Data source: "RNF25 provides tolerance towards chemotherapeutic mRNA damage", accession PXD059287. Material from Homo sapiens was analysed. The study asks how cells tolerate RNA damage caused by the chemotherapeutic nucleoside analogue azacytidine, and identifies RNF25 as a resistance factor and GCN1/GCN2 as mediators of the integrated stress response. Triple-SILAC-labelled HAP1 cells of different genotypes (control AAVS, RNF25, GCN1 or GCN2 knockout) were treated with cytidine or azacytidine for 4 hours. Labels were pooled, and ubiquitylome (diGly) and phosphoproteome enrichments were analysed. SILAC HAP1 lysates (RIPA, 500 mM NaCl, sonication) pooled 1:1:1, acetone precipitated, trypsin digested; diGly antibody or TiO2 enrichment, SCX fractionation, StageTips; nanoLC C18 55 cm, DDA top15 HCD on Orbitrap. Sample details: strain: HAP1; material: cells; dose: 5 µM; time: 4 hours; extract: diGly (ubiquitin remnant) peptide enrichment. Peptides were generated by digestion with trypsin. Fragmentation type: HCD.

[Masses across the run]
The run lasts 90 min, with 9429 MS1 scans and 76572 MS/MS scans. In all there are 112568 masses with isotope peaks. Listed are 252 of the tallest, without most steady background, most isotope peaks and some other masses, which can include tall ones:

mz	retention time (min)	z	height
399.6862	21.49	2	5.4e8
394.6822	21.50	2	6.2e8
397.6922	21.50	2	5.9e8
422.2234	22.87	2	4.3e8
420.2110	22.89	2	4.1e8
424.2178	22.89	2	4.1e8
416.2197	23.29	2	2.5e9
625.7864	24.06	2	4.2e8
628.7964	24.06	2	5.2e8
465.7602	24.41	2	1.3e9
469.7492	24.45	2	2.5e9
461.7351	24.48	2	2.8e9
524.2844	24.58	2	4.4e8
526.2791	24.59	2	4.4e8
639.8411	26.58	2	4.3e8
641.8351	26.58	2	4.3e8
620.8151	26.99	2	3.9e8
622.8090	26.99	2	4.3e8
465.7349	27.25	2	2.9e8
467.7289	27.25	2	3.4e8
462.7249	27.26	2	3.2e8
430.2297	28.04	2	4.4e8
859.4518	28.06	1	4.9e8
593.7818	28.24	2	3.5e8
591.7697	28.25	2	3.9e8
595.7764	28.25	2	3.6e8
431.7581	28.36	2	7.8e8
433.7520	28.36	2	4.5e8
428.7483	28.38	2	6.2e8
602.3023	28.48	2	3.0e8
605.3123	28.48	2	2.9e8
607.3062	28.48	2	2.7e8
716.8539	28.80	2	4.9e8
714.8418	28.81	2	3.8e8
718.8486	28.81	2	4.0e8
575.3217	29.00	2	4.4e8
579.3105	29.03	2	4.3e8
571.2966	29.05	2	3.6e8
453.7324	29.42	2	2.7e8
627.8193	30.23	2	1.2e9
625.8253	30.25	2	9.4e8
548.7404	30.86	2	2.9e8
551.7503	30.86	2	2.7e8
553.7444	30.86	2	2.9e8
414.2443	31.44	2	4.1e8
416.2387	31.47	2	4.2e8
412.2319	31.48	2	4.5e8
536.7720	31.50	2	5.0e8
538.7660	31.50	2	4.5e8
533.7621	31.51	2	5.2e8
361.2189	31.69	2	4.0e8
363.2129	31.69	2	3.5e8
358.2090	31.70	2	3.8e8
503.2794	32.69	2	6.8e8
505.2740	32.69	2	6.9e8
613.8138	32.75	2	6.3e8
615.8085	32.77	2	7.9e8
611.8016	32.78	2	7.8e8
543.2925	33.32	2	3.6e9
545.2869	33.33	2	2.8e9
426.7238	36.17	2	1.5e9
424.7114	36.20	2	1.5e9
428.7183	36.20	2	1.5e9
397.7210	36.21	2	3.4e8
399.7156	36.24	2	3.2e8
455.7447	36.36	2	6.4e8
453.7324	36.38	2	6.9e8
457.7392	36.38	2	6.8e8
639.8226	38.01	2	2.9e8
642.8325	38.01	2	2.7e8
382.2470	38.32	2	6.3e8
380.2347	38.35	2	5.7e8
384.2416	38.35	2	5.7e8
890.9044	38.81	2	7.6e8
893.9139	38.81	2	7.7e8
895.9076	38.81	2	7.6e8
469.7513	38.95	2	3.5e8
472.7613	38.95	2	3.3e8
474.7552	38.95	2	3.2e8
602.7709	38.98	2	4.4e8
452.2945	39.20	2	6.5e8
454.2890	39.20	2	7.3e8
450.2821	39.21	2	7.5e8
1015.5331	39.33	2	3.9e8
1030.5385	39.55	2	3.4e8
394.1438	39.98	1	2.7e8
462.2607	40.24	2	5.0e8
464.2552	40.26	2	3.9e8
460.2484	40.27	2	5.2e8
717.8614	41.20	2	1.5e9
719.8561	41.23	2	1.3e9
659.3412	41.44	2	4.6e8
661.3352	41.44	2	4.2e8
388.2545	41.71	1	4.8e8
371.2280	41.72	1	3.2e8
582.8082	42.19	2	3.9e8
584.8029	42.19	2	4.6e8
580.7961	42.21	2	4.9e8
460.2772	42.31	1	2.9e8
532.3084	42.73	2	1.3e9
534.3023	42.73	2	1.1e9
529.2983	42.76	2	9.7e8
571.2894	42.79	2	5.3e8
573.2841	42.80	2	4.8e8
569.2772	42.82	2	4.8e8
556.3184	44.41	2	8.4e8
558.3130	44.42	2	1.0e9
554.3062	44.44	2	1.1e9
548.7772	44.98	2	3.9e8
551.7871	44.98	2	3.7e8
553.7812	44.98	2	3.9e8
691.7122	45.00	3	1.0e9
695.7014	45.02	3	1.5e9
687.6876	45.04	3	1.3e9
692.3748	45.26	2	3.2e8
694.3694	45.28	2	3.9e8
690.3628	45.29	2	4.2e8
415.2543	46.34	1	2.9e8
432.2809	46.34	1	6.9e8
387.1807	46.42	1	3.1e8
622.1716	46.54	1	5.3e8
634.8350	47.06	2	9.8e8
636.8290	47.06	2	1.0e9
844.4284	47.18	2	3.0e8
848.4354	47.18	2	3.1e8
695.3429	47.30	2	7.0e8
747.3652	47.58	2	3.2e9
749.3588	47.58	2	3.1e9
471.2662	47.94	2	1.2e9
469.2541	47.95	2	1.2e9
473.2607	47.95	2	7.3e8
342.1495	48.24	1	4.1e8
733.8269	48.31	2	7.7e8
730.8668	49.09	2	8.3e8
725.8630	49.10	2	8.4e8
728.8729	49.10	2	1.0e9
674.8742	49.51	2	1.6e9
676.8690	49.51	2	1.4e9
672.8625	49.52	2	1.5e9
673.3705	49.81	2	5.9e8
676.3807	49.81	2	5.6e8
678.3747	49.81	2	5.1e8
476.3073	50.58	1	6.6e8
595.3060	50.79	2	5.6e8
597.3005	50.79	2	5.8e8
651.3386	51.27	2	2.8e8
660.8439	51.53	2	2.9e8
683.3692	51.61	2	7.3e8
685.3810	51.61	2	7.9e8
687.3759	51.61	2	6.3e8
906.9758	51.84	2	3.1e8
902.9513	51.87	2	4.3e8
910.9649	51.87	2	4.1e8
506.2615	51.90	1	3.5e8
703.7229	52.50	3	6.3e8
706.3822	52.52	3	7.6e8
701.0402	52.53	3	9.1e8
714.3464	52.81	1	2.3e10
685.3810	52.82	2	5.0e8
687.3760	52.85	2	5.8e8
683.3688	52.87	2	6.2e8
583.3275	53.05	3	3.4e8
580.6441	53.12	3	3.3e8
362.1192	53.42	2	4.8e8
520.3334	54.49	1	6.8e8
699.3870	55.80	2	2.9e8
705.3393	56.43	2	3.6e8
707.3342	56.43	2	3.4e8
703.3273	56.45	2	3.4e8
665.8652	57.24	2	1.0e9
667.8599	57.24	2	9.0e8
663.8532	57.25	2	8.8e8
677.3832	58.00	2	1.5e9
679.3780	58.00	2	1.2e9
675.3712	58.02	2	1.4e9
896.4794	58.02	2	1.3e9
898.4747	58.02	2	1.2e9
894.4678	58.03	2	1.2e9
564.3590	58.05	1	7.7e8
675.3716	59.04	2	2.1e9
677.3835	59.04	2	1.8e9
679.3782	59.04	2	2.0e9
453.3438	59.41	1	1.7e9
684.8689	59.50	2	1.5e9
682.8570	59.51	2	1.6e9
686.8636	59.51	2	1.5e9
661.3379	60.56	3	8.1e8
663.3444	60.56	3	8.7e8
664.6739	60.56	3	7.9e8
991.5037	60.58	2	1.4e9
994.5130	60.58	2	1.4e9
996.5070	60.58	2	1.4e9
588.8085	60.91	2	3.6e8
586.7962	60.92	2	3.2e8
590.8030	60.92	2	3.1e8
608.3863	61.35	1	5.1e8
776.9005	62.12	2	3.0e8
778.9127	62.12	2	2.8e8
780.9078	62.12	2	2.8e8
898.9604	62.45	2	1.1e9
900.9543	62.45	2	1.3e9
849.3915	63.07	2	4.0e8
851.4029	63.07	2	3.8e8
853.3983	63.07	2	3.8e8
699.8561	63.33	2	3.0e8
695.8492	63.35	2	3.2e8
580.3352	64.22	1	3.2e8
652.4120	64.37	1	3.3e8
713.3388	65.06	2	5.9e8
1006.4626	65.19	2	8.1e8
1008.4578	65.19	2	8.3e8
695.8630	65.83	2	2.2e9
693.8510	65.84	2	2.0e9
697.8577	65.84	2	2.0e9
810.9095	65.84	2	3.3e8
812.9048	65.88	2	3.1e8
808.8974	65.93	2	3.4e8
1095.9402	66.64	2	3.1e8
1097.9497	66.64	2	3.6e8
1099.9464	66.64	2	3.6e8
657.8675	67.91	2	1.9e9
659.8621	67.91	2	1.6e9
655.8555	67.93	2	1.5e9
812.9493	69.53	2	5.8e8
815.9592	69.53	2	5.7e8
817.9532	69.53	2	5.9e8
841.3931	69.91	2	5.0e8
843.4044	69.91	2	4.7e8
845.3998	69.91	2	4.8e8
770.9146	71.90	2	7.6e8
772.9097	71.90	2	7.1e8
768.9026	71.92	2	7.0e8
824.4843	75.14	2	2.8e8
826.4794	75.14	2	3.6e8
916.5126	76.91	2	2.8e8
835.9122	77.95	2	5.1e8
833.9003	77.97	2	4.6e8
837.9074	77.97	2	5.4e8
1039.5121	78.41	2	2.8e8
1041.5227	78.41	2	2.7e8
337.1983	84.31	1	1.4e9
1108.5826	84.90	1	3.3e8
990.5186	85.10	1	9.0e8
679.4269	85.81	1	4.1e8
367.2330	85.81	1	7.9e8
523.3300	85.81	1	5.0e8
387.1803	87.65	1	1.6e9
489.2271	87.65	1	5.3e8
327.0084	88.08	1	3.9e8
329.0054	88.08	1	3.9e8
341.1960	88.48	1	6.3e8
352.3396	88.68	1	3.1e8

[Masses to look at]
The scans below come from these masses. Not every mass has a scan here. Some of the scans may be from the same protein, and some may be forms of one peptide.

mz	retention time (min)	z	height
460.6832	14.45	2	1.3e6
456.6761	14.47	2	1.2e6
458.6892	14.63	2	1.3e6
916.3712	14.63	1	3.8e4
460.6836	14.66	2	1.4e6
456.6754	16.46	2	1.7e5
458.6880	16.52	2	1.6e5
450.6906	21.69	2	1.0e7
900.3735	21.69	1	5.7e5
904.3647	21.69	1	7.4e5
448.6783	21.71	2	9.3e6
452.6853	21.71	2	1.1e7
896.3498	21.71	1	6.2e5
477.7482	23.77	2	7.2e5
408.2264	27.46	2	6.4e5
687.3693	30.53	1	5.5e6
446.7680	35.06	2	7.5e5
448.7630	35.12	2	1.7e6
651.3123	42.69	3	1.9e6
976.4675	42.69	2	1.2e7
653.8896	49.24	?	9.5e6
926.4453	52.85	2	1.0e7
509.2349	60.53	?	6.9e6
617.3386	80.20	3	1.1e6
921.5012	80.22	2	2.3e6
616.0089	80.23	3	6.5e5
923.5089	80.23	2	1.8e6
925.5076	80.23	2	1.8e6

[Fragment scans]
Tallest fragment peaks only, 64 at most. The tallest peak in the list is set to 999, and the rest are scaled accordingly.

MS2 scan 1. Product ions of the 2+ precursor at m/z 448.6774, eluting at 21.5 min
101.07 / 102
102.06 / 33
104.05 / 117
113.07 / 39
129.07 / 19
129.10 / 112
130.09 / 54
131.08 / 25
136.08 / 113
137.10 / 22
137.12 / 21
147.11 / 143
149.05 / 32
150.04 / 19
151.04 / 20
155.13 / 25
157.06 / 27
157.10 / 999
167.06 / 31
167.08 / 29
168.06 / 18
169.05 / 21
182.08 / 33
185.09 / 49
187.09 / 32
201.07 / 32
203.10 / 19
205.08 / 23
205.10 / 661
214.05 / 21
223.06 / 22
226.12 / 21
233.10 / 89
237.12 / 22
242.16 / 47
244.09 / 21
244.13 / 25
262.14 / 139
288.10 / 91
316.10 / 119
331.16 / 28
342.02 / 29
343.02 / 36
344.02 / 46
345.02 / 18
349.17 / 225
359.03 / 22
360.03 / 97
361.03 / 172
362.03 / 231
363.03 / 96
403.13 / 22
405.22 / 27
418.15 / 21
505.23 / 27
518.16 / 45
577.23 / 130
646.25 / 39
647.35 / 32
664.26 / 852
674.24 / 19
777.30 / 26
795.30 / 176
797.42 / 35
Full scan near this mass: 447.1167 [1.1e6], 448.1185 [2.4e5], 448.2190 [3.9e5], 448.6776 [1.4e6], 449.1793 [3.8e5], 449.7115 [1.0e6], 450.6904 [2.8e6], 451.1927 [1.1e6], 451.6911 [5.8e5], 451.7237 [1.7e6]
Annotated peaks:
  147.11 y(1)+ +K
  262.14 y(2)+ +D
  349.17 y(3)+ +S
  577.23 y(4)+ +C[+125.0477]
  664.26 y(5)+ +S
  795.30 y(6)+ +M
  233.10 b(2)+ +TM
  129.10 y(1)-H2O+
  130.09 y(1)-NH3+
  244.13 y(2)-H2O+
  331.16 y(3)-H2O+
  646.25 y(5)-H2O+
  205.10 a(2)+
  288.10 internal-SC[+125.0477]-CO
  316.10 internal-SC[+125.0477]
  403.13 internal-SC[+125.0477]S
  518.16 internal-SC[+125.0477]SD
  104.05 imm M
Peptide matches: {"TMSC[+125.0477]SDK": "good"}

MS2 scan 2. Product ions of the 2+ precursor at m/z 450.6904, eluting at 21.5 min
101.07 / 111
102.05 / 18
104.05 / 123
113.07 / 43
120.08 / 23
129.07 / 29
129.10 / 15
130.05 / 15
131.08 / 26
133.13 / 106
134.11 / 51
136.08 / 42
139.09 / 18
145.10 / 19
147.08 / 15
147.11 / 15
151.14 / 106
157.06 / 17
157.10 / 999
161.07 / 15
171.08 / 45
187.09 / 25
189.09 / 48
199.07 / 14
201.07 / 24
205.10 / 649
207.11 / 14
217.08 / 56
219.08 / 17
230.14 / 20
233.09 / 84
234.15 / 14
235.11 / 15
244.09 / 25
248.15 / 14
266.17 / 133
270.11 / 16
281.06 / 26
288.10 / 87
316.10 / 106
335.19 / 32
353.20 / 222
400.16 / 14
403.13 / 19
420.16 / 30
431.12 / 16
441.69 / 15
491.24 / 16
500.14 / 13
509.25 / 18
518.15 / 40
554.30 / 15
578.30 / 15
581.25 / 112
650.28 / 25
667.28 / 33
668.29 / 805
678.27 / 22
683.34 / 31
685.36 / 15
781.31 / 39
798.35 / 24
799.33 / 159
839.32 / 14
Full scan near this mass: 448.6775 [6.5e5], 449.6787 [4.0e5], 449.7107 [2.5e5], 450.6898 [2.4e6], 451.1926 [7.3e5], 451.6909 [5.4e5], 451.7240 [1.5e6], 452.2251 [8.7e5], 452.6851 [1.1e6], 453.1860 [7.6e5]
Compared with scan 1, this peptide measures about 4.03 Da heavier. Shared peaks include that scan's b(2)+. Shifted by that mass: scan 1's y(1)+ to 151.14, y(2)+ to 266.17, y(3)+ to 353.20, y(4)+ to 581.25, y(5)+ to 668.29.
Annotated peaks:
  151.14 y(1)+ +K[+4.0251]
  266.17 y(2)+ +D
  353.20 y(3)+ +S
  581.25 y(4)+ +C[+125.0477]
  668.29 y(5)+ +S
  799.33 y(6)+ +M
  233.09 b(2)+ +TM
  133.13 y(1)-H2O+
  134.11 y(1)-NH3+
  248.15 y(2)-H2O+
  335.19 y(3)-H2O+
  650.28 y(5)-H2O+
  781.31 y(6)-H2O+
  205.10 a(2)+
  441.69 parent-H2O++
  201.07 internal-MS-H2O
  219.08 internal-MS
  288.10 internal-SC[+125.0477]-CO
  316.10 internal-SC[+125.0477]
  403.13 internal-SC[+125.0477]S
  431.12 internal-C[+125.0477]SD
  518.15 internal-SC[+125.0477]SD
  104.05 imm M
Peptide matches: {"TMSC[+125.0477]SDK[+4.0251]": "good"}

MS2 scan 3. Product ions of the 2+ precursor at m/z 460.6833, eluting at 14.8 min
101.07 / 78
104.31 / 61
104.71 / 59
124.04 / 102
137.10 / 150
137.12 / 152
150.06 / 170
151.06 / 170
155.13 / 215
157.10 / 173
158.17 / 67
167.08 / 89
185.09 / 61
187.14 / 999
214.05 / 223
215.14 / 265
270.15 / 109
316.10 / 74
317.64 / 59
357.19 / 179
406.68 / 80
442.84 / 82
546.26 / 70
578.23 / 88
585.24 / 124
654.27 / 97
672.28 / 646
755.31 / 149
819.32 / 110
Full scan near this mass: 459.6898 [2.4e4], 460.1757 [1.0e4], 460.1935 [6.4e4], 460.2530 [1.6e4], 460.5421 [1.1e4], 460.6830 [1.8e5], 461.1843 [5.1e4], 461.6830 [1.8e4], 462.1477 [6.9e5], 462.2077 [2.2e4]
Annotated peaks:
  155.13 y(1)+ +K[+8.0142]
  270.15 y(2)+ +D
  357.19 y(3)+ +S
  585.24 y(4)+ +C[+125.0477]
  672.28 y(5)+ +S
  819.32 y(6)+ +M[+15.9949]
  137.12 y(1)-H2O+
  654.27 y(5)-H2O+
  755.31 y(6)-CH4SO+
  185.09 b(2)-CH4SO+
Peptide matches: {"TM[+15.9949]SC[+125.0477]SDK[+8.0142]": "good"}

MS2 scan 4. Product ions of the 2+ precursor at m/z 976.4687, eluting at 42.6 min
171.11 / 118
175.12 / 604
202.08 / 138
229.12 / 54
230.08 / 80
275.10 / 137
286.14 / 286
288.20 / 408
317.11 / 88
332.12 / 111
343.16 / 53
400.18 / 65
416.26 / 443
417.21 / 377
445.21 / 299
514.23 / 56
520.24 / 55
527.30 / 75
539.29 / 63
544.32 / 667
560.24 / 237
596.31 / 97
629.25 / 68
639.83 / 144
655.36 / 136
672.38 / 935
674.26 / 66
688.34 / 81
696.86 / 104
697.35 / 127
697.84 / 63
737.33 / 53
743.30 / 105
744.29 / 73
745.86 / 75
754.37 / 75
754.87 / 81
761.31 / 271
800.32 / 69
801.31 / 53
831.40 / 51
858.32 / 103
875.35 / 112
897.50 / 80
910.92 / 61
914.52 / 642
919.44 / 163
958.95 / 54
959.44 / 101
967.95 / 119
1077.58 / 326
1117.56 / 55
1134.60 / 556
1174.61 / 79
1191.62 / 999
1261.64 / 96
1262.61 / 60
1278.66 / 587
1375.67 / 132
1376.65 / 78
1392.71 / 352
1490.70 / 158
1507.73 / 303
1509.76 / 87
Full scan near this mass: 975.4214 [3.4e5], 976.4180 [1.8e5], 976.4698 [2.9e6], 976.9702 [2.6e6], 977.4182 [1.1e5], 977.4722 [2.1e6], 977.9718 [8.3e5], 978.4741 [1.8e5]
Annotated peaks:
  175.12 y(1)+ +R
  288.20 y(2)+ +L
  416.26 y(3)+ +Q
  544.32 y(4)+ +Q
  672.38 y(5)+ +Q
  914.52 y(6)+ +K(gg)
  1077.58 y(7)+ +Y
  1134.60 y(8)+ +G
  1191.62 y(9)+ +G
  596.31 y(9)++
  1278.66 y(10)+ +S
  639.83 y(10)++
  1392.71 y(11)+ +N
  696.86 y(11)++
  1507.73 y(12)+ +D
  754.37 y(12)++
  275.10 b(2)+ +(pyro)-QY
  332.12 b(3)+ +G
  445.21 b(4)+ +L
  560.24 b(5)+ +D
  761.31 b(7)+ +NS
  875.35 b(9)+ +GG
  527.30 y(4)-NH3+
  655.36 y(5)-NH3+
  1174.61 y(9)-NH3+
  1261.64 y(10)-NH3+
  1375.67 y(11)-NH3+
  688.34 y(11)-NH3++
  1490.70 y(12)-NH3+
  745.86 y(12)-NH3++
  743.30 b(7)-H2O+
  744.29 b(7)-NH3+
  800.32 b(8)-H2O+
  801.31 b(8)-NH3+
  858.32 b(9)-NH3+
  967.95 parent-NH3++
  171.11 internal-GL
  202.08 internal-NS
  229.12 internal-LD
  230.08 internal-DN
  286.14 internal-GLD
  317.11 internal-DNS
  343.16 internal-LDN
  400.18 internal-GLDN
  754.87 y(12)++ M+1
Peptide matches: {"(pyro)-QYGLDNSGGYK(gg)QQQLR": "firm"}

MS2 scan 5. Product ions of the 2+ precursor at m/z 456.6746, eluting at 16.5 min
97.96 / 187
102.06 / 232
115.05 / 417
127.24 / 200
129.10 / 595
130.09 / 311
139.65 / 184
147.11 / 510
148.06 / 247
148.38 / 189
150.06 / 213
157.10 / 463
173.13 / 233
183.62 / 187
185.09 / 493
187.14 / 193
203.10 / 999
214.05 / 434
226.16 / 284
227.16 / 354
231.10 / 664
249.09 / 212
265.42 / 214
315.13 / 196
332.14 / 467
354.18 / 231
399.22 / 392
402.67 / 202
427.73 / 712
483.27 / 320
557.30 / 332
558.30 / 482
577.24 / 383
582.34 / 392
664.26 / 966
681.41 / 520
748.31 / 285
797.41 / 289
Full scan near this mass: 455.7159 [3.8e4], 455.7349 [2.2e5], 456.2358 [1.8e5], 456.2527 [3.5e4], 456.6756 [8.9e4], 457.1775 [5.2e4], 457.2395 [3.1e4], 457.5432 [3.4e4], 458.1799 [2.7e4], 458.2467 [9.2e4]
Against scan 3, the neutral mass is about 8.02 Da lighter. Shifted by that mass: that scan's y(1)+ to 147.11, y(4)+ to 577.24, y(5)+ to 664.26.
Annotated peaks:
  147.11 y(1)+ +K
  577.24 y(4)+ +C[+125.0477]SD
  664.26 y(5)+ +S
  249.09 b(2)+ +TM[+15.9949]
  129.10 y(1)-H2O+
  130.09 y(1)-NH3+
  332.14 y(3)-NH3+
  185.09 b(2)-CH4SO+
Peptide matches: {"TM[+15.9949]SC[+125.0477]SDK": "good"}

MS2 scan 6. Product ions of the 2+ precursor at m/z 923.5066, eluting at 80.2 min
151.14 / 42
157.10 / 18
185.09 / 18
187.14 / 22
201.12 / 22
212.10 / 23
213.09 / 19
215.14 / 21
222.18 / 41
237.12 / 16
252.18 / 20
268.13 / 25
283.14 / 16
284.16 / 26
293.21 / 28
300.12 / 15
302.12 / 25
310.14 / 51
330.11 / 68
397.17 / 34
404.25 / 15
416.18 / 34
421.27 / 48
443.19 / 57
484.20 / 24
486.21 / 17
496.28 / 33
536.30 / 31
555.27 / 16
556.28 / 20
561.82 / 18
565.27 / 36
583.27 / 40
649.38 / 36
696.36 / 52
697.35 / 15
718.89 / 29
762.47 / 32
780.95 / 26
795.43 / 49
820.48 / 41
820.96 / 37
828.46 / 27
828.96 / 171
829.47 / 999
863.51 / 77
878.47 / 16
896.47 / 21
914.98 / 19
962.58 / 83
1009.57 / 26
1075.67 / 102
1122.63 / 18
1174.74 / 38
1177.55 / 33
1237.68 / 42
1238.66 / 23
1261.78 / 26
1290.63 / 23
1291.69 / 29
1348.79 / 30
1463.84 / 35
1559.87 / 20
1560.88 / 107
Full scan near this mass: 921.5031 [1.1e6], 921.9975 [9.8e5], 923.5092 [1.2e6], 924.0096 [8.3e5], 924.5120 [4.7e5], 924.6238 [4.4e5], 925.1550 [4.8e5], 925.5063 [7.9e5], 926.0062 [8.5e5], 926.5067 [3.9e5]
Annotated peaks:
  151.14 y(1)+ +K(+4)
  222.18 y(2)+ +A
  293.21 y(3)+ +A
  421.27 y(4)+ +Q
  536.30 y(5)+ +D
  649.38 y(6)+ +L
  762.47 y(7)+ +L
  863.51 y(8)+ +T
  962.58 y(9)+ +V
  1075.67 y(10)+ +I
  1174.74 y(11)+ +V
  1261.78 y(12)+ +S
  1348.79 y(13)+ +S
  1463.84 y(14)+ +D
  1560.88 y(15)+ +P
  780.95 y(15)++
  829.47 y(16)++ +P
  404.25 y(4)-NH3+
  820.96 y(16)-NH3++
  268.13 b(3)-H2O+
  157.10 internal-SP-CO
  185.09 internal-SP
  187.14 internal-TL-CO
  201.12 internal-VT
  213.09 internal-PD
  215.14 internal-TL
  300.12 internal-PDS
  310.14 internal-PPD
  484.20 internal-PPDSS
  583.27 internal-PPDSSV
Peptide matches: {"TSPPDSSVIVTLLDQAAK(+4)": "firm"}

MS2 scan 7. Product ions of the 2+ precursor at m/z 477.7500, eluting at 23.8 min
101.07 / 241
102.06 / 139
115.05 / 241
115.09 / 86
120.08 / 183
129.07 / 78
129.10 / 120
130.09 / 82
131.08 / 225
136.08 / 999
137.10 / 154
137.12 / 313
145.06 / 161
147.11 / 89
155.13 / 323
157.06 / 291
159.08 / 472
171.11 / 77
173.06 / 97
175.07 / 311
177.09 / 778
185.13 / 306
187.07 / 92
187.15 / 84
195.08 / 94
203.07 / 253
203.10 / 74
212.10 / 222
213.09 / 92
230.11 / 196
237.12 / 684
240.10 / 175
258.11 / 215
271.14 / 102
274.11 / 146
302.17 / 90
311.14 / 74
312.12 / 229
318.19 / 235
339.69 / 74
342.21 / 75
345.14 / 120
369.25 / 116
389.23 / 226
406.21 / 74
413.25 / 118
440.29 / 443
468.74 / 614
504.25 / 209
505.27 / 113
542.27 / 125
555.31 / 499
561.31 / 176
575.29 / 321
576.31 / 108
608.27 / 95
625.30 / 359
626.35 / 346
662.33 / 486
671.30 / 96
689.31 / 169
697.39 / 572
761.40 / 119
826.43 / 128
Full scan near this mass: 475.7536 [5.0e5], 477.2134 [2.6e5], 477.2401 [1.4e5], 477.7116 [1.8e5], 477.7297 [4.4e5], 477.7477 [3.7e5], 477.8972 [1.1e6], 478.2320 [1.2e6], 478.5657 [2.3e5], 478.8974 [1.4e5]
Annotated peaks:
  185.13 y(1)+ +R(+10)
  369.25 y(3)+ +AL
  440.29 y(4)+ +A
  555.31 y(5)+ +D
  626.35 y(6)+ +A
  697.39 y(7)+ +A
  826.43 y(8)+ +E
  258.11 b(2)+ +QE
  240.10 b(2)-H2O+
  311.14 b(3)-H2O+
  312.12 b(3)-NH3+
  101.07 a(1)+
  230.11 a(2)+
  468.74 parent-H2O++
  102.06 imm E
Peptide matches: {"QEAADAALR(+10)": "firm"}

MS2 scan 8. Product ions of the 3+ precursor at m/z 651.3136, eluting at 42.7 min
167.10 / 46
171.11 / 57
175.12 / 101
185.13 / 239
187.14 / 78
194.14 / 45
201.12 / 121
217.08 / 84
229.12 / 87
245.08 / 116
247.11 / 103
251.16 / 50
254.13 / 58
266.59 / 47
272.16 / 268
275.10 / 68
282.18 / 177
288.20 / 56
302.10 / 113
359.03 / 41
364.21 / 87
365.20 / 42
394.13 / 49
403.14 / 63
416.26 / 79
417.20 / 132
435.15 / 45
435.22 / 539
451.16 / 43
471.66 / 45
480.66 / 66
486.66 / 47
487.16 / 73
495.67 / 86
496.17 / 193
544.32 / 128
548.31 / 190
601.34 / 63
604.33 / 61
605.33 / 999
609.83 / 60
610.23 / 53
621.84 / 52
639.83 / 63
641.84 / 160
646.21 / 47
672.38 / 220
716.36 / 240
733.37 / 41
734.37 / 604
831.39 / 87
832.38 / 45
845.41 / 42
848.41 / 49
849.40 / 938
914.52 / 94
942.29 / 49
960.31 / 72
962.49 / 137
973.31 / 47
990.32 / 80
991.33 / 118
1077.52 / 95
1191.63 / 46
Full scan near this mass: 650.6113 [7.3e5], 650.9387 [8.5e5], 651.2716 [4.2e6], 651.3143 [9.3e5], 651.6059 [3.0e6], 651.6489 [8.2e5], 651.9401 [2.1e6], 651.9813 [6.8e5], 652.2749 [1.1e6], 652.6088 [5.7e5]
The same neutral mass as scan 4, in a different charge state and at about the same time. The peaks in common include scan 4's y(1)+, y(2)+, y(3)+, y(4)+, y(5)+, y(6)+, y(9)+ and y(10)++.
Annotated peaks:
  175.12 y(1)+ +R
  288.20 y(2)+ +L
  416.26 y(3)+ +Q
  544.32 y(4)+ +Q
  672.38 y(5)+ +Q
  914.52 y(6)+ +K(gg)
  1191.63 y(9)+ +GGY
  639.83 y(10)++ +S
  275.10 b(2)+ +(pyro)-QY
  247.11 a(2)+
Peptide matches: {"(pyro)-QYGLDNSGGYK(gg)QQQLR": "good"}

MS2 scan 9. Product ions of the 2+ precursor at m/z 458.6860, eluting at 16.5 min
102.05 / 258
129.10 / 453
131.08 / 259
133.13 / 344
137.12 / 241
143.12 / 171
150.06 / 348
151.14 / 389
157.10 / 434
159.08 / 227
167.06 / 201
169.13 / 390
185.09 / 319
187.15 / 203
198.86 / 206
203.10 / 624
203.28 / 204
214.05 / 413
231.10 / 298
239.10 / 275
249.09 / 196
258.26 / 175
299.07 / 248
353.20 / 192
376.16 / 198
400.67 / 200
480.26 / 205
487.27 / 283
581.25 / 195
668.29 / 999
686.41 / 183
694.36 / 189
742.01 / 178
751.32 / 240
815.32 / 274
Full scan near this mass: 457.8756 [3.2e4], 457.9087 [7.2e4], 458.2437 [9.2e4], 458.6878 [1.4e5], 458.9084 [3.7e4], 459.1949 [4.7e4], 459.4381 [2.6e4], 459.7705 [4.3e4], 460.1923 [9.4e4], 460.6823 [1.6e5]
Relative to scan 5, this peptide measures about 4.02 Da heavier. The peaks in common include that scan's b(2)+. Moved by the same mass: scan 5's y(1)+ to 151.14, y(4)+ to 581.25, y(5)+ to 668.29.
Annotated peaks:
  151.14 y(1)+ +K[+4.0251]
  353.20 y(3)+ +SD
  581.25 y(4)+ +C[+125.0477]
  668.29 y(5)+ +S
  815.32 y(6)+ +M[+15.9949]
  249.09 b(2)+ +TM[+15.9949]
  133.13 y(1)-H2O+
  751.32 y(6)-CH4SO+
  185.09 b(2)-CH4SO+
Peptide matches: {"TM[+15.9949]SC[+125.0477]SDK[+4.0251]": "good"}

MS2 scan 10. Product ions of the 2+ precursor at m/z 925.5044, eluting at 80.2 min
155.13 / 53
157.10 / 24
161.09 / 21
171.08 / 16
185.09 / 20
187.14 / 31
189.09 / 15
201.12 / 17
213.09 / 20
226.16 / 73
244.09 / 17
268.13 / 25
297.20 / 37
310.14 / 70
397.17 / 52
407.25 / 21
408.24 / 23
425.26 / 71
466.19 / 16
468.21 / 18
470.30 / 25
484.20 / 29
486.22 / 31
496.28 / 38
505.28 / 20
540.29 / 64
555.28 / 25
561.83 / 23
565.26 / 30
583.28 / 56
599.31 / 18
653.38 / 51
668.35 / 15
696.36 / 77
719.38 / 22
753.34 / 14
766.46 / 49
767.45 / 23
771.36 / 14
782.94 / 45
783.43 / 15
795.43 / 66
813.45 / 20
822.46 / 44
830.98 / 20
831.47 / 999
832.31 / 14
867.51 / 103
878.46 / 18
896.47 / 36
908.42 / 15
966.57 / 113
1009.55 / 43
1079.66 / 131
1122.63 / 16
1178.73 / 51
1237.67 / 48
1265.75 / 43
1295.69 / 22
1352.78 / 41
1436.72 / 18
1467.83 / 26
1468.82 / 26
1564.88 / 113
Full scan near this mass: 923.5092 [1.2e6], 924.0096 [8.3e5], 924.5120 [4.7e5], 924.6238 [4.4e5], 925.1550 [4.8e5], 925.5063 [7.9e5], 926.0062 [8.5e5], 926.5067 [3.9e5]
Compared with scan 6, the neutral mass is about 4.00 Da heavier. Shifted by that mass: scan 6's y(2)+ to 226.16, y(3)+ to 297.20, y(4)+ to 425.26, y(5)+ to 540.29, y(6)+ to 653.38.
Annotated peaks:
  155.13 y(1)+ +K(+8)
  226.16 y(2)+ +A
  297.20 y(3)+ +A
  425.26 y(4)+ +Q
  540.29 y(5)+ +D
  653.38 y(6)+ +L
  766.46 y(7)+ +L
  867.51 y(8)+ +T
  966.57 y(9)+ +V
  1079.66 y(10)+ +I
  1178.73 y(11)+ +V
  1265.75 y(12)+ +S
  1352.78 y(13)+ +S
  1467.83 y(14)+ +D
  1564.88 y(15)+ +P
  782.94 y(15)++
  831.47 y(16)++ +P
  189.09 b(2)+ +TS
  771.36 b(8)+
  407.25 y(4)-H2O+
  408.24 y(4)-NH3+
  822.46 y(16)-H2O++
  171.08 b(2)-H2O+
  268.13 b(3)-H2O+
  753.34 b(8)-H2O+
  161.09 a(2)+
  157.10 internal-SP-CO
  185.09 internal-SP
  201.12 internal-VT
  213.09 internal-PD
  244.09 internal-DQ
  310.14 internal-PPD
  397.17 internal-SPPD
  484.20 internal-PPDSS
  486.22 internal-PDSSV
  583.28 internal-PPDSSV
  599.31 internal-PDSSVI
Peptide matches: {"TSPPDSSVIVTLLDQAAK(+8)": "firm"}

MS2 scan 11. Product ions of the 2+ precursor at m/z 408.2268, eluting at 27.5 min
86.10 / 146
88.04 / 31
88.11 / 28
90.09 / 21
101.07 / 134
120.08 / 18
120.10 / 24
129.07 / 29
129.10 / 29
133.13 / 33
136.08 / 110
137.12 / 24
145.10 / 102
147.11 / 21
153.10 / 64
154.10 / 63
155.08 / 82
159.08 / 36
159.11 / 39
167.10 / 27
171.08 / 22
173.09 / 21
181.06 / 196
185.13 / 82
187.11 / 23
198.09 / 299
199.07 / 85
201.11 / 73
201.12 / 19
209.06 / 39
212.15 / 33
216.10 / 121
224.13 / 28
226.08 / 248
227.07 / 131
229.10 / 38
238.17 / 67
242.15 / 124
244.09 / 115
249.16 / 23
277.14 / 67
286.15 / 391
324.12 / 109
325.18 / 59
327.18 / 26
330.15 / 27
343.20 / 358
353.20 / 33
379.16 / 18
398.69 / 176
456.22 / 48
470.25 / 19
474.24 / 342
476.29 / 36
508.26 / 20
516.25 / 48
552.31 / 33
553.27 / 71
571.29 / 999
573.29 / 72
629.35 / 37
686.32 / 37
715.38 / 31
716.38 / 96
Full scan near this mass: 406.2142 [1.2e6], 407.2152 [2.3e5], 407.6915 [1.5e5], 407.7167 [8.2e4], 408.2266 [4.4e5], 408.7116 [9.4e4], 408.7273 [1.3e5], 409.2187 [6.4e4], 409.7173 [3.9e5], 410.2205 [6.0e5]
Annotated peaks:
  238.17 y(2)+ +SK(+4)
  353.20 y(3)+ +D
  716.38 y(6)+ +SIY
  187.11 b(2)+ +VS
  133.13 y(1)-H2O+
  159.11 a(2)+
  86.10 imm L/I
  88.04 imm D
  136.08 imm Y
Peptide matches: {"VSIYDSK(+4)": "fair"}

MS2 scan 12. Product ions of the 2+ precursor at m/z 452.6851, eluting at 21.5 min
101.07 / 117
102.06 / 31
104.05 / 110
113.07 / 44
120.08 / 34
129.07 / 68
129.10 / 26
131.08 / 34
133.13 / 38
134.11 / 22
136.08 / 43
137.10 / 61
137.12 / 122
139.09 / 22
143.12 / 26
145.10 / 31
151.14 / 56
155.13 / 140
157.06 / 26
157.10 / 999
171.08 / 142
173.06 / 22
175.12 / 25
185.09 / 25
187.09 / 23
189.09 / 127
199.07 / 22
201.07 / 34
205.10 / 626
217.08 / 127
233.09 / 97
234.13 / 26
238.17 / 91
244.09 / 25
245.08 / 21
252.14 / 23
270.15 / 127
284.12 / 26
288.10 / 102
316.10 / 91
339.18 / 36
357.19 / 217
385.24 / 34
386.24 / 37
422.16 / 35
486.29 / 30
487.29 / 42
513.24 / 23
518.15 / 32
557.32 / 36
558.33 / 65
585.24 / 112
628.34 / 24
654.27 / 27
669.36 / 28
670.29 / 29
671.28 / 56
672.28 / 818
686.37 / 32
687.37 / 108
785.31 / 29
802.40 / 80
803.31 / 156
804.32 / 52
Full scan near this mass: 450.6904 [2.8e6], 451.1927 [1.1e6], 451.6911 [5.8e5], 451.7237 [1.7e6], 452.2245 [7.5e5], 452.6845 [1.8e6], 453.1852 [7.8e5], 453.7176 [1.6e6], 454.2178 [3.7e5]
Compared with scan 1, this peptide measures about 8.02 Da heavier. Recurring here: scan 1's b(2)+. Moved by the same mass: that scan's y(1)+ to 155.13, y(2)+ to 270.15, y(3)+ to 357.19, y(4)+ to 585.24, y(5)+ to 672.28.
Annotated peaks:
  155.13 y(1)+ +K[+8.0142]
  270.15 y(2)+ +D
  357.19 y(3)+ +S
  585.24 y(4)+ +C[+125.0477]
  672.28 y(5)+ +S
  233.09 b(2)+ +TM
  137.12 y(1)-H2O+
  252.14 y(2)-H2O+
  339.18 y(3)-H2O+
  654.27 y(5)-H2O+
  785.31 y(6)-H2O+
  205.10 a(2)+
  288.10 internal-SC[+125.0477]-CO
  316.10 internal-SC[+125.0477]
  518.15 internal-SC[+125.0477]SD
  104.05 imm M
Peptide matches: {"TMSC[+125.0477]SDK[+8.0142]": "good"}

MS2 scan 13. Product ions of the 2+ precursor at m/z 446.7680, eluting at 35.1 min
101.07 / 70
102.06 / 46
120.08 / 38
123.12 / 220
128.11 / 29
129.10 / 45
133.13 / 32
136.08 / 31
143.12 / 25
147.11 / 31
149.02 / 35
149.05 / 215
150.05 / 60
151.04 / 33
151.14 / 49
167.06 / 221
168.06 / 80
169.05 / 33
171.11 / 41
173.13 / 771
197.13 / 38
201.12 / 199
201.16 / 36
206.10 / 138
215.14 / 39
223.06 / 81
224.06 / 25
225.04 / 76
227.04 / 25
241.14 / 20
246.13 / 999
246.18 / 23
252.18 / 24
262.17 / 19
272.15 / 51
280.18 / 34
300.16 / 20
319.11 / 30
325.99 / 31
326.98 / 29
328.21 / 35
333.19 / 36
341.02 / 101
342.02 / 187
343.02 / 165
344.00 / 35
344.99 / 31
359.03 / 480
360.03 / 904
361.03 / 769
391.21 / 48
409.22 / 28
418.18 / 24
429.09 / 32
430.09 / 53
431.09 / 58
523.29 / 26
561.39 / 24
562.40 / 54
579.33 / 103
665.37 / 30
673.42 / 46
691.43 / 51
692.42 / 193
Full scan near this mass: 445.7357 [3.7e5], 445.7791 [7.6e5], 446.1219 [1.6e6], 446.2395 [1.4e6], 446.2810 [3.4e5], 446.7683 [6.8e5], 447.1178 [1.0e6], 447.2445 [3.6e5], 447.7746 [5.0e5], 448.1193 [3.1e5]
Annotated peaks:
  151.14 y(1)+ +K(+4)
  280.18 y(2)+ +E
  409.22 y(3)+ +E
  579.33 y(5)+ +GI
  692.42 y(6)+ +I
  201.12 b(2)+ +TV
  133.13 y(1)-H2O+
  262.17 y(2)-H2O+
  391.21 y(3)-H2O+
  173.13 a(2)+
  102.06 imm E
Peptide matches: {"TVIGIEEK(+4)": "fair"}

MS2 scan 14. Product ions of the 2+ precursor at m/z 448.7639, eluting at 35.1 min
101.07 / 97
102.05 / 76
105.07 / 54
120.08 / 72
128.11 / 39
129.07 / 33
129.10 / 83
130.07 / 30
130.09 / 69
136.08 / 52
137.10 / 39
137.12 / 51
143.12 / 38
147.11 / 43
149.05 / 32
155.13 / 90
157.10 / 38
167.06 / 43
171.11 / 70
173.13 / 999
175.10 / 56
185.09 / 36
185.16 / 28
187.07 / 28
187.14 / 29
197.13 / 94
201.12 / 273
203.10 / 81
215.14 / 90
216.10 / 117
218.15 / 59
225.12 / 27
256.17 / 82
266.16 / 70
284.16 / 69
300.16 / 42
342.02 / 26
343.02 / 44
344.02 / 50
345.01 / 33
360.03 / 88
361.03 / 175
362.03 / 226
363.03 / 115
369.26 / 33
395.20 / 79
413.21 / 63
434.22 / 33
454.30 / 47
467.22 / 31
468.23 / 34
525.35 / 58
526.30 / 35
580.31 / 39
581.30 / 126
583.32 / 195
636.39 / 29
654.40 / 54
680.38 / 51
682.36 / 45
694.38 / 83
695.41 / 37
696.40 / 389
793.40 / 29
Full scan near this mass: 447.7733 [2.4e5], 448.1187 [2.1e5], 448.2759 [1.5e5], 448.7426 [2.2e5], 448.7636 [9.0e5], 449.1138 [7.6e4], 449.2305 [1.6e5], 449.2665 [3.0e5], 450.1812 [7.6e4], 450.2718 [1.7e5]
Annotated peaks:
  155.13 y(1)+ +K(+8)
  284.16 y(2)+ +E
  413.21 y(3)+ +E
  526.30 y(4)+ +I
  583.32 y(5)+ +G
  696.40 y(6)+ +I
  201.12 b(2)+ +TV
  137.12 y(1)-H2O+
  266.16 y(2)-H2O+
  395.20 y(3)-H2O+
  173.13 a(2)+
  143.12 internal-IG-CO
  171.11 internal-IG
  300.16 internal-GIE
  102.05 imm E
Peptide matches: {"TVIGIEEK(+8)": "firm"}

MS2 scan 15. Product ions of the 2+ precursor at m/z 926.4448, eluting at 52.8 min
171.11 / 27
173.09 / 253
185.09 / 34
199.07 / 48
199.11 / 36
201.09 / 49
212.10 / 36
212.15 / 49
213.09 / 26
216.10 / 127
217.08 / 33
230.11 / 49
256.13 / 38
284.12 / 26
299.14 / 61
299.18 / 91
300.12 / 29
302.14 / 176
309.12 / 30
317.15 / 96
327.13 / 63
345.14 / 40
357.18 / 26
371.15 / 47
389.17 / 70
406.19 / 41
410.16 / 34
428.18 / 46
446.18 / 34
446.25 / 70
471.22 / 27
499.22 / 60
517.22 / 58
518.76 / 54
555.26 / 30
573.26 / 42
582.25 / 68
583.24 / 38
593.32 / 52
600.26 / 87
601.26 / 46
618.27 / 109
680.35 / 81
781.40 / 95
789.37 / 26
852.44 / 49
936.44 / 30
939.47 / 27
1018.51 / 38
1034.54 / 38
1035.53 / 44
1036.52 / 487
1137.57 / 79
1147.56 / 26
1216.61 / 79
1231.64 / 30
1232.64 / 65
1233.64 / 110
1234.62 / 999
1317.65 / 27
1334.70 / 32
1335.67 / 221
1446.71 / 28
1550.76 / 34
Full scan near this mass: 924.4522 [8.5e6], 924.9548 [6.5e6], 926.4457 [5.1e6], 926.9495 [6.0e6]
Annotated peaks:
  212.15 y(2)+ +GK(+8)
  299.18 y(3)+ +S
  446.25 y(4)+ +F
  593.32 y(5)+ +F
  680.35 y(6)+ +S
  781.40 y(7)+ +T
  852.44 y(8)+ +A
  939.47 y(9)+ +S
  1036.52 y(10)+ +P
  518.76 y(10)++
  1137.57 y(11)+ +T
  1234.62 y(12)+ +P
  1335.67 y(13)+ +T
  1550.76 y(15)+ +SQ
  173.09 b(2)+ +TA
  302.14 b(3)+ +E
  389.17 b(4)+ +S
  517.22 b(5)+ +Q
  618.27 b(6)+ +T
  1018.51 y(10)-H2O+
  1216.61 y(12)-H2O+
  1446.71 y(14)-NH3+
  284.12 b(3)-H2O+
  371.15 b(4)-H2O+
  499.22 b(5)-H2O+
  600.26 b(6)-H2O+
  171.11 internal-TP-CO
  185.09 internal-PS
  199.07 internal-ES-H2O
  199.11 internal-TP
  201.09 internal-AE
  212.10 internal-QT-H2O
  216.10 internal-SQ
  217.08 internal-ES
  230.11 internal-QT
  256.13 internal-PSA
  299.14 internal-SQT-H2O
  317.15 internal-SQT
  327.13 internal-ESQ-H2O
  345.14 internal-ESQ
  357.18 internal-TPSA
Peptide matches: {"TAESQTPTPSATSFFSGK(+8)": "firm"}

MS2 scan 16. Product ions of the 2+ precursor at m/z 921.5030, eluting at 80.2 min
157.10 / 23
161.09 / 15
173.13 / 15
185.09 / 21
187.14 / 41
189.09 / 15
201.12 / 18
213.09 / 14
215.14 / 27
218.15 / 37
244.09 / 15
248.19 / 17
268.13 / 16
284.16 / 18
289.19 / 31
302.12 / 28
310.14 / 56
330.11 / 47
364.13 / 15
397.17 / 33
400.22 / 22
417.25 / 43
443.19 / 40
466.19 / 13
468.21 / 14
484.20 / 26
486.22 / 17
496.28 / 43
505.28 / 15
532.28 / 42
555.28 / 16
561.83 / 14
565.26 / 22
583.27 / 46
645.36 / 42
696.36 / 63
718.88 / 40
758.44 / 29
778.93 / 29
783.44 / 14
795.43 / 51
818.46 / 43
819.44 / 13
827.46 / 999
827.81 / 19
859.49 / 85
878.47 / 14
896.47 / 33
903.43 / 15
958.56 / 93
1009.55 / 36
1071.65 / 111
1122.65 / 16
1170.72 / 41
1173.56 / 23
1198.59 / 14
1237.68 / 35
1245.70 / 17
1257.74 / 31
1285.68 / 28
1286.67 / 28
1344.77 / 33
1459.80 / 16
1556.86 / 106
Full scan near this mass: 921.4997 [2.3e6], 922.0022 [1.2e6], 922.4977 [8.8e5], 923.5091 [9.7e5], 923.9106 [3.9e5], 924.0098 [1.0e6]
Against scan 6, the neutral mass is about 4.01 Da lighter. Shifted by that mass: scan 6's y(6)+ to 645.36, y(8)+ to 859.49, y(9)+ to 958.56, y(10)+ to 1071.65, y(11)+ to 1170.72.
Annotated peaks:
  218.15 y(2)+ +AK
  289.19 y(3)+ +A
  417.25 y(4)+ +Q
  532.28 y(5)+ +D
  645.36 y(6)+ +L
  758.44 y(7)+ +L
  859.49 y(8)+ +T
  958.56 y(9)+ +V
  1071.65 y(10)+ +I
  1170.72 y(11)+ +V
  1257.74 y(12)+ +S
  1344.77 y(13)+ +S
  1459.80 y(14)+ +D
  1556.86 y(15)+ +P
  778.93 y(15)++
  827.46 y(16)++ +P
  189.09 b(2)+ +TS
  201.12 y(2)-NH3+
  400.22 y(4)-NH3+
  818.46 y(16)-H2O++
  268.13 b(3)-H2O+
  161.09 a(2)+
  157.10 internal-SP-CO
  185.09 internal-SP
  187.14 internal-TL-CO
  213.09 internal-PD
  215.14 internal-TL
  244.09 internal-DQ
  310.14 internal-PPD
  397.17 internal-SPPD
  484.20 internal-PPDSS
  583.27 internal-PPDSSV
Peptide matches: {"TSPPDSSVIVTLLDQAAK": "firm"}

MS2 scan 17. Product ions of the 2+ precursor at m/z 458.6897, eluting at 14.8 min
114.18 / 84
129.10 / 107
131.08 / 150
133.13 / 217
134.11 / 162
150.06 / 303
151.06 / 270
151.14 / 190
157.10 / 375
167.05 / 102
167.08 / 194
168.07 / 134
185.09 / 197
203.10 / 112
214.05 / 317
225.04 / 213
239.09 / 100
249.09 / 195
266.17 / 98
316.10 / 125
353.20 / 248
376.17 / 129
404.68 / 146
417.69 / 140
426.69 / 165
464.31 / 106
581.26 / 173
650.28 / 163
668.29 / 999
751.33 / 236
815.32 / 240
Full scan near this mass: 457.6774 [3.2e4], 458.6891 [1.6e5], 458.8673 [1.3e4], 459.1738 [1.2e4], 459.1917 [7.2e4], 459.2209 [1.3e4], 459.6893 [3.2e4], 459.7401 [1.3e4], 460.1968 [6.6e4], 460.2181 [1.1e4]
Same precursor as scan 9, but 2 min earlier. Recurring here: scan 9's b(2)+, y(1)+, y(3)+, y(4)+, y(5)+ and y(6)+.
Annotated peaks:
  151.14 y(1)+ +K[+4.0251]
  266.17 y(2)+ +D
  353.20 y(3)+ +S
  581.26 y(4)+ +C[+125.0477]
  668.29 y(5)+ +S
  815.32 y(6)+ +M[+15.9949]
  249.09 b(2)+ +TM[+15.9949]
  133.13 y(1)-H2O+
  134.11 y(1)-NH3+
  650.28 y(5)-H2O+
  751.33 y(6)-CH4SO+
  185.09 b(2)-CH4SO+
  426.69 parent-CH4SO++
Peptide matches: {"TM[+15.9949]SC[+125.0477]SDK[+4.0251]": "good"}

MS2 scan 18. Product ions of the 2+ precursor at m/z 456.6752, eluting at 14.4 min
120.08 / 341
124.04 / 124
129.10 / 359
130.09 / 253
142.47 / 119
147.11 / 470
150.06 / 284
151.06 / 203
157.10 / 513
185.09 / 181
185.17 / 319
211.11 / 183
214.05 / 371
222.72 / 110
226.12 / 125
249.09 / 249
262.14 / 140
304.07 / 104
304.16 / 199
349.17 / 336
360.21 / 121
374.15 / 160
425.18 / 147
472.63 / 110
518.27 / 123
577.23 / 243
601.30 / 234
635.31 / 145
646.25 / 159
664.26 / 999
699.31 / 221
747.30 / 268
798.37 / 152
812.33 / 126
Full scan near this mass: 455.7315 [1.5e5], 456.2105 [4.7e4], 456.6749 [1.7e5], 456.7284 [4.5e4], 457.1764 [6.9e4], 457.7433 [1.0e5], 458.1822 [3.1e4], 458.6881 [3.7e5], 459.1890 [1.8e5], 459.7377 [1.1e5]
The same precursor as scan 5, but 2 min earlier. Shared peaks include that scan's b(2)+, y(1)+, y(4)+ and y(5)+.
Annotated peaks:
  147.11 y(1)+ +K
  262.14 y(2)+ +D
  349.17 y(3)+ +S
  577.23 y(4)+ +C[+125.0477]
  664.26 y(5)+ +S
  249.09 b(2)+ +TM[+15.9949]
  129.10 y(1)-H2O+
  130.09 y(1)-NH3+
  646.25 y(5)-H2O+
  747.30 y(6)-CH4SO+
  185.09 b(2)-CH4SO+
Peptide matches: {"TM[+15.9949]SC[+125.0477]SDK": "good"}

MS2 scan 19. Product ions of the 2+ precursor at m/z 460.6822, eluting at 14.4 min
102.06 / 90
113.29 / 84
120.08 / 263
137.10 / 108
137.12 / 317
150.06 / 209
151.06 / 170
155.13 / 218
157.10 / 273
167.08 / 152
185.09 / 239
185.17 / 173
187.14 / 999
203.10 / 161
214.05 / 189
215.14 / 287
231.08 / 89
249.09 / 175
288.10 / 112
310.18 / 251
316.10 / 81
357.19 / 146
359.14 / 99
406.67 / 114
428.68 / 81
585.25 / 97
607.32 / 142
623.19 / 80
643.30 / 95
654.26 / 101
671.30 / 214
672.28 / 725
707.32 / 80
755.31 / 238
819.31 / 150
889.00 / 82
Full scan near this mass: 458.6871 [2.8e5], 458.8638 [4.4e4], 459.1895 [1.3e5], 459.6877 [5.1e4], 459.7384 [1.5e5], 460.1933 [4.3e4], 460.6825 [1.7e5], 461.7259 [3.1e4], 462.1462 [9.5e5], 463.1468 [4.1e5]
Same precursor as scan 3 and at about the same time. The peaks in common include that scan's y(1)+, y(3)+, y(4)+, y(5)+ and y(6)+.
Annotated peaks:
  155.13 y(1)+ +K[+8.0142]
  357.19 y(3)+ +SD
  585.25 y(4)+ +C[+125.0477]
  672.28 y(5)+ +S
  819.31 y(6)+ +M[+15.9949]
  249.09 b(2)+ +TM[+15.9949]
  137.12 y(1)-H2O+
  654.26 y(5)-H2O+
  755.31 y(6)-CH4SO+
  185.09 b(2)-CH4SO+
  231.08 b(2)-H2O+
Peptide matches: {"TM[+15.9949]SC[+125.0477]SDK[+8.0142]": "good"}

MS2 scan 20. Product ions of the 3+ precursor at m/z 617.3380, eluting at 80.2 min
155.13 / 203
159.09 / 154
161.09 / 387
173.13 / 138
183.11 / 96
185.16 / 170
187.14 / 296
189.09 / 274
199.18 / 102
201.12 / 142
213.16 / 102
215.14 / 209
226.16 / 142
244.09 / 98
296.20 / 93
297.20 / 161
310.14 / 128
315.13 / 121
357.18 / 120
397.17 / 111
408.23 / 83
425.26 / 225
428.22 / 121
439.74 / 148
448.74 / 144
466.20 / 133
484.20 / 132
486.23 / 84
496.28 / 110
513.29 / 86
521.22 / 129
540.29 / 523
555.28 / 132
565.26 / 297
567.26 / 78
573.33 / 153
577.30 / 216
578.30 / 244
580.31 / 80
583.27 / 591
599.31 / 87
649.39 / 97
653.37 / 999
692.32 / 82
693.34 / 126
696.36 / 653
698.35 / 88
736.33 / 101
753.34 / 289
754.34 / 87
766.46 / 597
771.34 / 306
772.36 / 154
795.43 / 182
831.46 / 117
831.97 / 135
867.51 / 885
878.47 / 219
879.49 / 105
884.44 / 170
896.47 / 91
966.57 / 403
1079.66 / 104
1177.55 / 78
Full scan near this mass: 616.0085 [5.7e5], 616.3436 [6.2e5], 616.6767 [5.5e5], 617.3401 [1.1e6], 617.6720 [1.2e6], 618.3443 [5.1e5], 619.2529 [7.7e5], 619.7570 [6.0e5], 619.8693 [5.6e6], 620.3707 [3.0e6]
The same neutral mass as scan 10, at another charge and at about the same time. Shared peaks include that scan's y(4)+, y(5)+, y(6)+, y(7)+, y(8)+, y(9)+, y(10)+ and y(16)++.
Annotated peaks:
  155.13 y(1)+ +K(+8)
  226.16 y(2)+ +A
  297.20 y(3)+ +A
  425.26 y(4)+ +Q
  540.29 y(5)+ +D
  653.37 y(6)+ +L
  766.46 y(7)+ +L
  867.51 y(8)+ +T
  966.57 y(9)+ +V
  1079.66 y(10)+ +I
  831.46 y(16)++
  189.09 b(2)+ +TS
  771.34 b(8)+
  884.44 b(9)+ +I
  408.23 y(4)-NH3+
  753.34 b(8)-H2O+
  161.09 a(2)+
  173.13 internal-VT-CO
  183.11 internal-VT-H2O
  185.16 internal-VI-CO
  187.14 internal-TL-CO
  201.12 internal-VT
  213.16 internal-VI
  215.14 internal-TL
  244.09 internal-DQ
  310.14 internal-PPD
  315.13 internal-DQA
  357.18 internal-LDQ
  397.17 internal-SPPD
  428.22 internal-LDQA
  583.27 internal-PPDSSV
  599.31 internal-PDSSVI
  831.97 y(16)++ M+1
Peptide matches: {"TSPPDSSVIVTLLDQAAK(+8)": "firm"}

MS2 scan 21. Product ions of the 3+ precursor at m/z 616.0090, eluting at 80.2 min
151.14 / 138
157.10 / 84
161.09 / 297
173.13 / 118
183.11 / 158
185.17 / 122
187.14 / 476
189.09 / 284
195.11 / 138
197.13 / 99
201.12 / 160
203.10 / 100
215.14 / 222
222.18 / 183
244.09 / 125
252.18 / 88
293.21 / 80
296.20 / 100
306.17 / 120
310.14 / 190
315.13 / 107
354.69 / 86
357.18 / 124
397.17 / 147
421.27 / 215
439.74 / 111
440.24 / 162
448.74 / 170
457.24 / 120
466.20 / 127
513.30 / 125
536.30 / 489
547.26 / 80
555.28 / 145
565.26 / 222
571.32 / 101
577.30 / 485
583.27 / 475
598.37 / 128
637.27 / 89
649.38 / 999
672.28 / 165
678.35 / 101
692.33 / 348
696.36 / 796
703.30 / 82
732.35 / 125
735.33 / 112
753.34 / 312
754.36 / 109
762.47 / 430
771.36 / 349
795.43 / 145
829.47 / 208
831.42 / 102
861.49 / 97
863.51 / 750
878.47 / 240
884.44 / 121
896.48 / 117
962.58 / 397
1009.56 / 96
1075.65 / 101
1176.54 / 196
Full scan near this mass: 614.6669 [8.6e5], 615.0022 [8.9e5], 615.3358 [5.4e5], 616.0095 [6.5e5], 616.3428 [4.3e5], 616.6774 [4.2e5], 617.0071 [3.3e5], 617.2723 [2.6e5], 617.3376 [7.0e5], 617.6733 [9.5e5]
Same neutral mass as scan 6, in a different charge state and at about the same time. Recurring here: scan 6's y(4)+, y(5)+, y(6)+, y(7)+, y(8)+, y(9)+, y(10)+ and y(16)++.
Annotated peaks:
  151.14 y(1)+ +K(+4)
  222.18 y(2)+ +A
  293.21 y(3)+ +A
  421.27 y(4)+ +Q
  536.30 y(5)+ +D
  649.38 y(6)+ +L
  762.47 y(7)+ +L
  863.51 y(8)+ +T
  962.58 y(9)+ +V
  1075.65 y(10)+ +I
  829.47 y(16)++
  189.09 b(2)+ +TS
  672.28 b(7)+
  771.36 b(8)+ +V
  884.44 b(9)+ +I
  753.34 b(8)-H2O+
  161.09 a(2)+
  173.13 internal-VT-CO
  183.11 internal-VT-H2O
  187.14 internal-TL-CO
  195.11 internal-PP
  197.13 internal-TL-H2O
  201.12 internal-VT
  215.14 internal-TL
  244.09 internal-DQ
  310.14 internal-PPD
  315.13 internal-DQA
  357.18 internal-LDQ
  397.17 internal-SPPD
  583.27 internal-PPDSSV
Peptide matches: {"TSPPDSSVIVTLLDQAAK(+4)": "firm"}

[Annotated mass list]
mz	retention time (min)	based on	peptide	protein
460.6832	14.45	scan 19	TM[+15.9949]SC[+125.0477]SDK[+8.0142]	ADAR (or a close relative)
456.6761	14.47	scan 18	TM[+15.9949]SC[+125.0477]SDK	ADAR (or a close relative)
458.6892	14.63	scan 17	TM[+15.9949]SC[+125.0477]SDK[+4.0251]	ADAR (or a close relative)
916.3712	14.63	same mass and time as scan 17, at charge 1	TM[+15.9949]SC[+125.0477]SDK[+4.0251]	ADAR (or a close relative)
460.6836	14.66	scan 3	TM[+15.9949]SC[+125.0477]SDK[+8.0142]	ADAR (or a close relative)
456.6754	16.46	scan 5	TM[+15.9949]SC[+125.0477]SDK	ADAR (or a close relative)
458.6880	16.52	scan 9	TM[+15.9949]SC[+125.0477]SDK[+4.0251]	ADAR (or a close relative)
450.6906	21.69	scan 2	TMSC[+125.0477]SDK[+4.0251]	ADAR (or a close relative)
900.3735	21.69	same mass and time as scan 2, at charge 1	TMSC[+125.0477]SDK[+4.0251]	ADAR (or a close relative)
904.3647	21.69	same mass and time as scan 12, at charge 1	TMSC[+125.0477]SDK[+8.0142]	ADAR (or a close relative)
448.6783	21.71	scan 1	TMSC[+125.0477]SDK	ADAR (or a close relative)
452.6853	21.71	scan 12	TMSC[+125.0477]SDK[+8.0142]	ADAR (or a close relative)
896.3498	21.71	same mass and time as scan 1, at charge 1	TMSC[+125.0477]SDK	ADAR (or a close relative)
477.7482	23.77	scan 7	QEAADAALR(+10)	ADAR
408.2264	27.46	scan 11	VSIYDSK(+4) (uncertain)	ADAR, if the peptide is right
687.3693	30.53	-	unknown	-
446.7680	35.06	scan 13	TVIGIEEK(+4) (uncertain)	ZUP1, if the peptide is right
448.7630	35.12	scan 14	TVIGIEEK(+8)	ZUP1
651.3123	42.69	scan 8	(pyro)-QYGLDNSGGYK(gg)QQQLR	ZUP1
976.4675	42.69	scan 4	(pyro)-QYGLDNSGGYK(gg)QQQLR	ZUP1
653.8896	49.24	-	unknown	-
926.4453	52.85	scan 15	TAESQTPTPSATSFFSGK(+8)	ADAR
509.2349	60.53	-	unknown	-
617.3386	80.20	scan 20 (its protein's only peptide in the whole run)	TSPPDSSVIVTLLDQAAK(+8)	SIRT1 (rests on one peptide)
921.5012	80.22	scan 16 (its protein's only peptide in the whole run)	TSPPDSSVIVTLLDQAAK	SIRT1 (rests on one peptide)
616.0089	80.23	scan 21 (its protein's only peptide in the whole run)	TSPPDSSVIVTLLDQAAK(+4)	SIRT1 (rests on one peptide)
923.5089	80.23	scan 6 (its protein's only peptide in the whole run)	TSPPDSSVIVTLLDQAAK(+4)	SIRT1 (rests on one peptide)
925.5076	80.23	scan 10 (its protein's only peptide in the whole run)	TSPPDSSVIVTLLDQAAK(+8)	SIRT1 (rests on one peptide)

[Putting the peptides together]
- Scans 1, 2, 3, 5, 7, 9, 12, 15, 17, 18 and 19: 3 peptides of Double-stranded RNA-specific adenosine deaminase (ADAR, P55265). These scans cover residues 596-613, 782-790 and 1033-1039 of its 1226 residues. 1 of the peptides could also come from a close relative. Scan 11 may belong here too.
- Scans 4, 8 and 14: 2 peptides of Zinc finger-containing ubiquitin peptidase 1 (ZUP1, Q96AP4). These scans cover residues 266-281 and 494-501 of its 578 residues. Scan 13 may belong here too.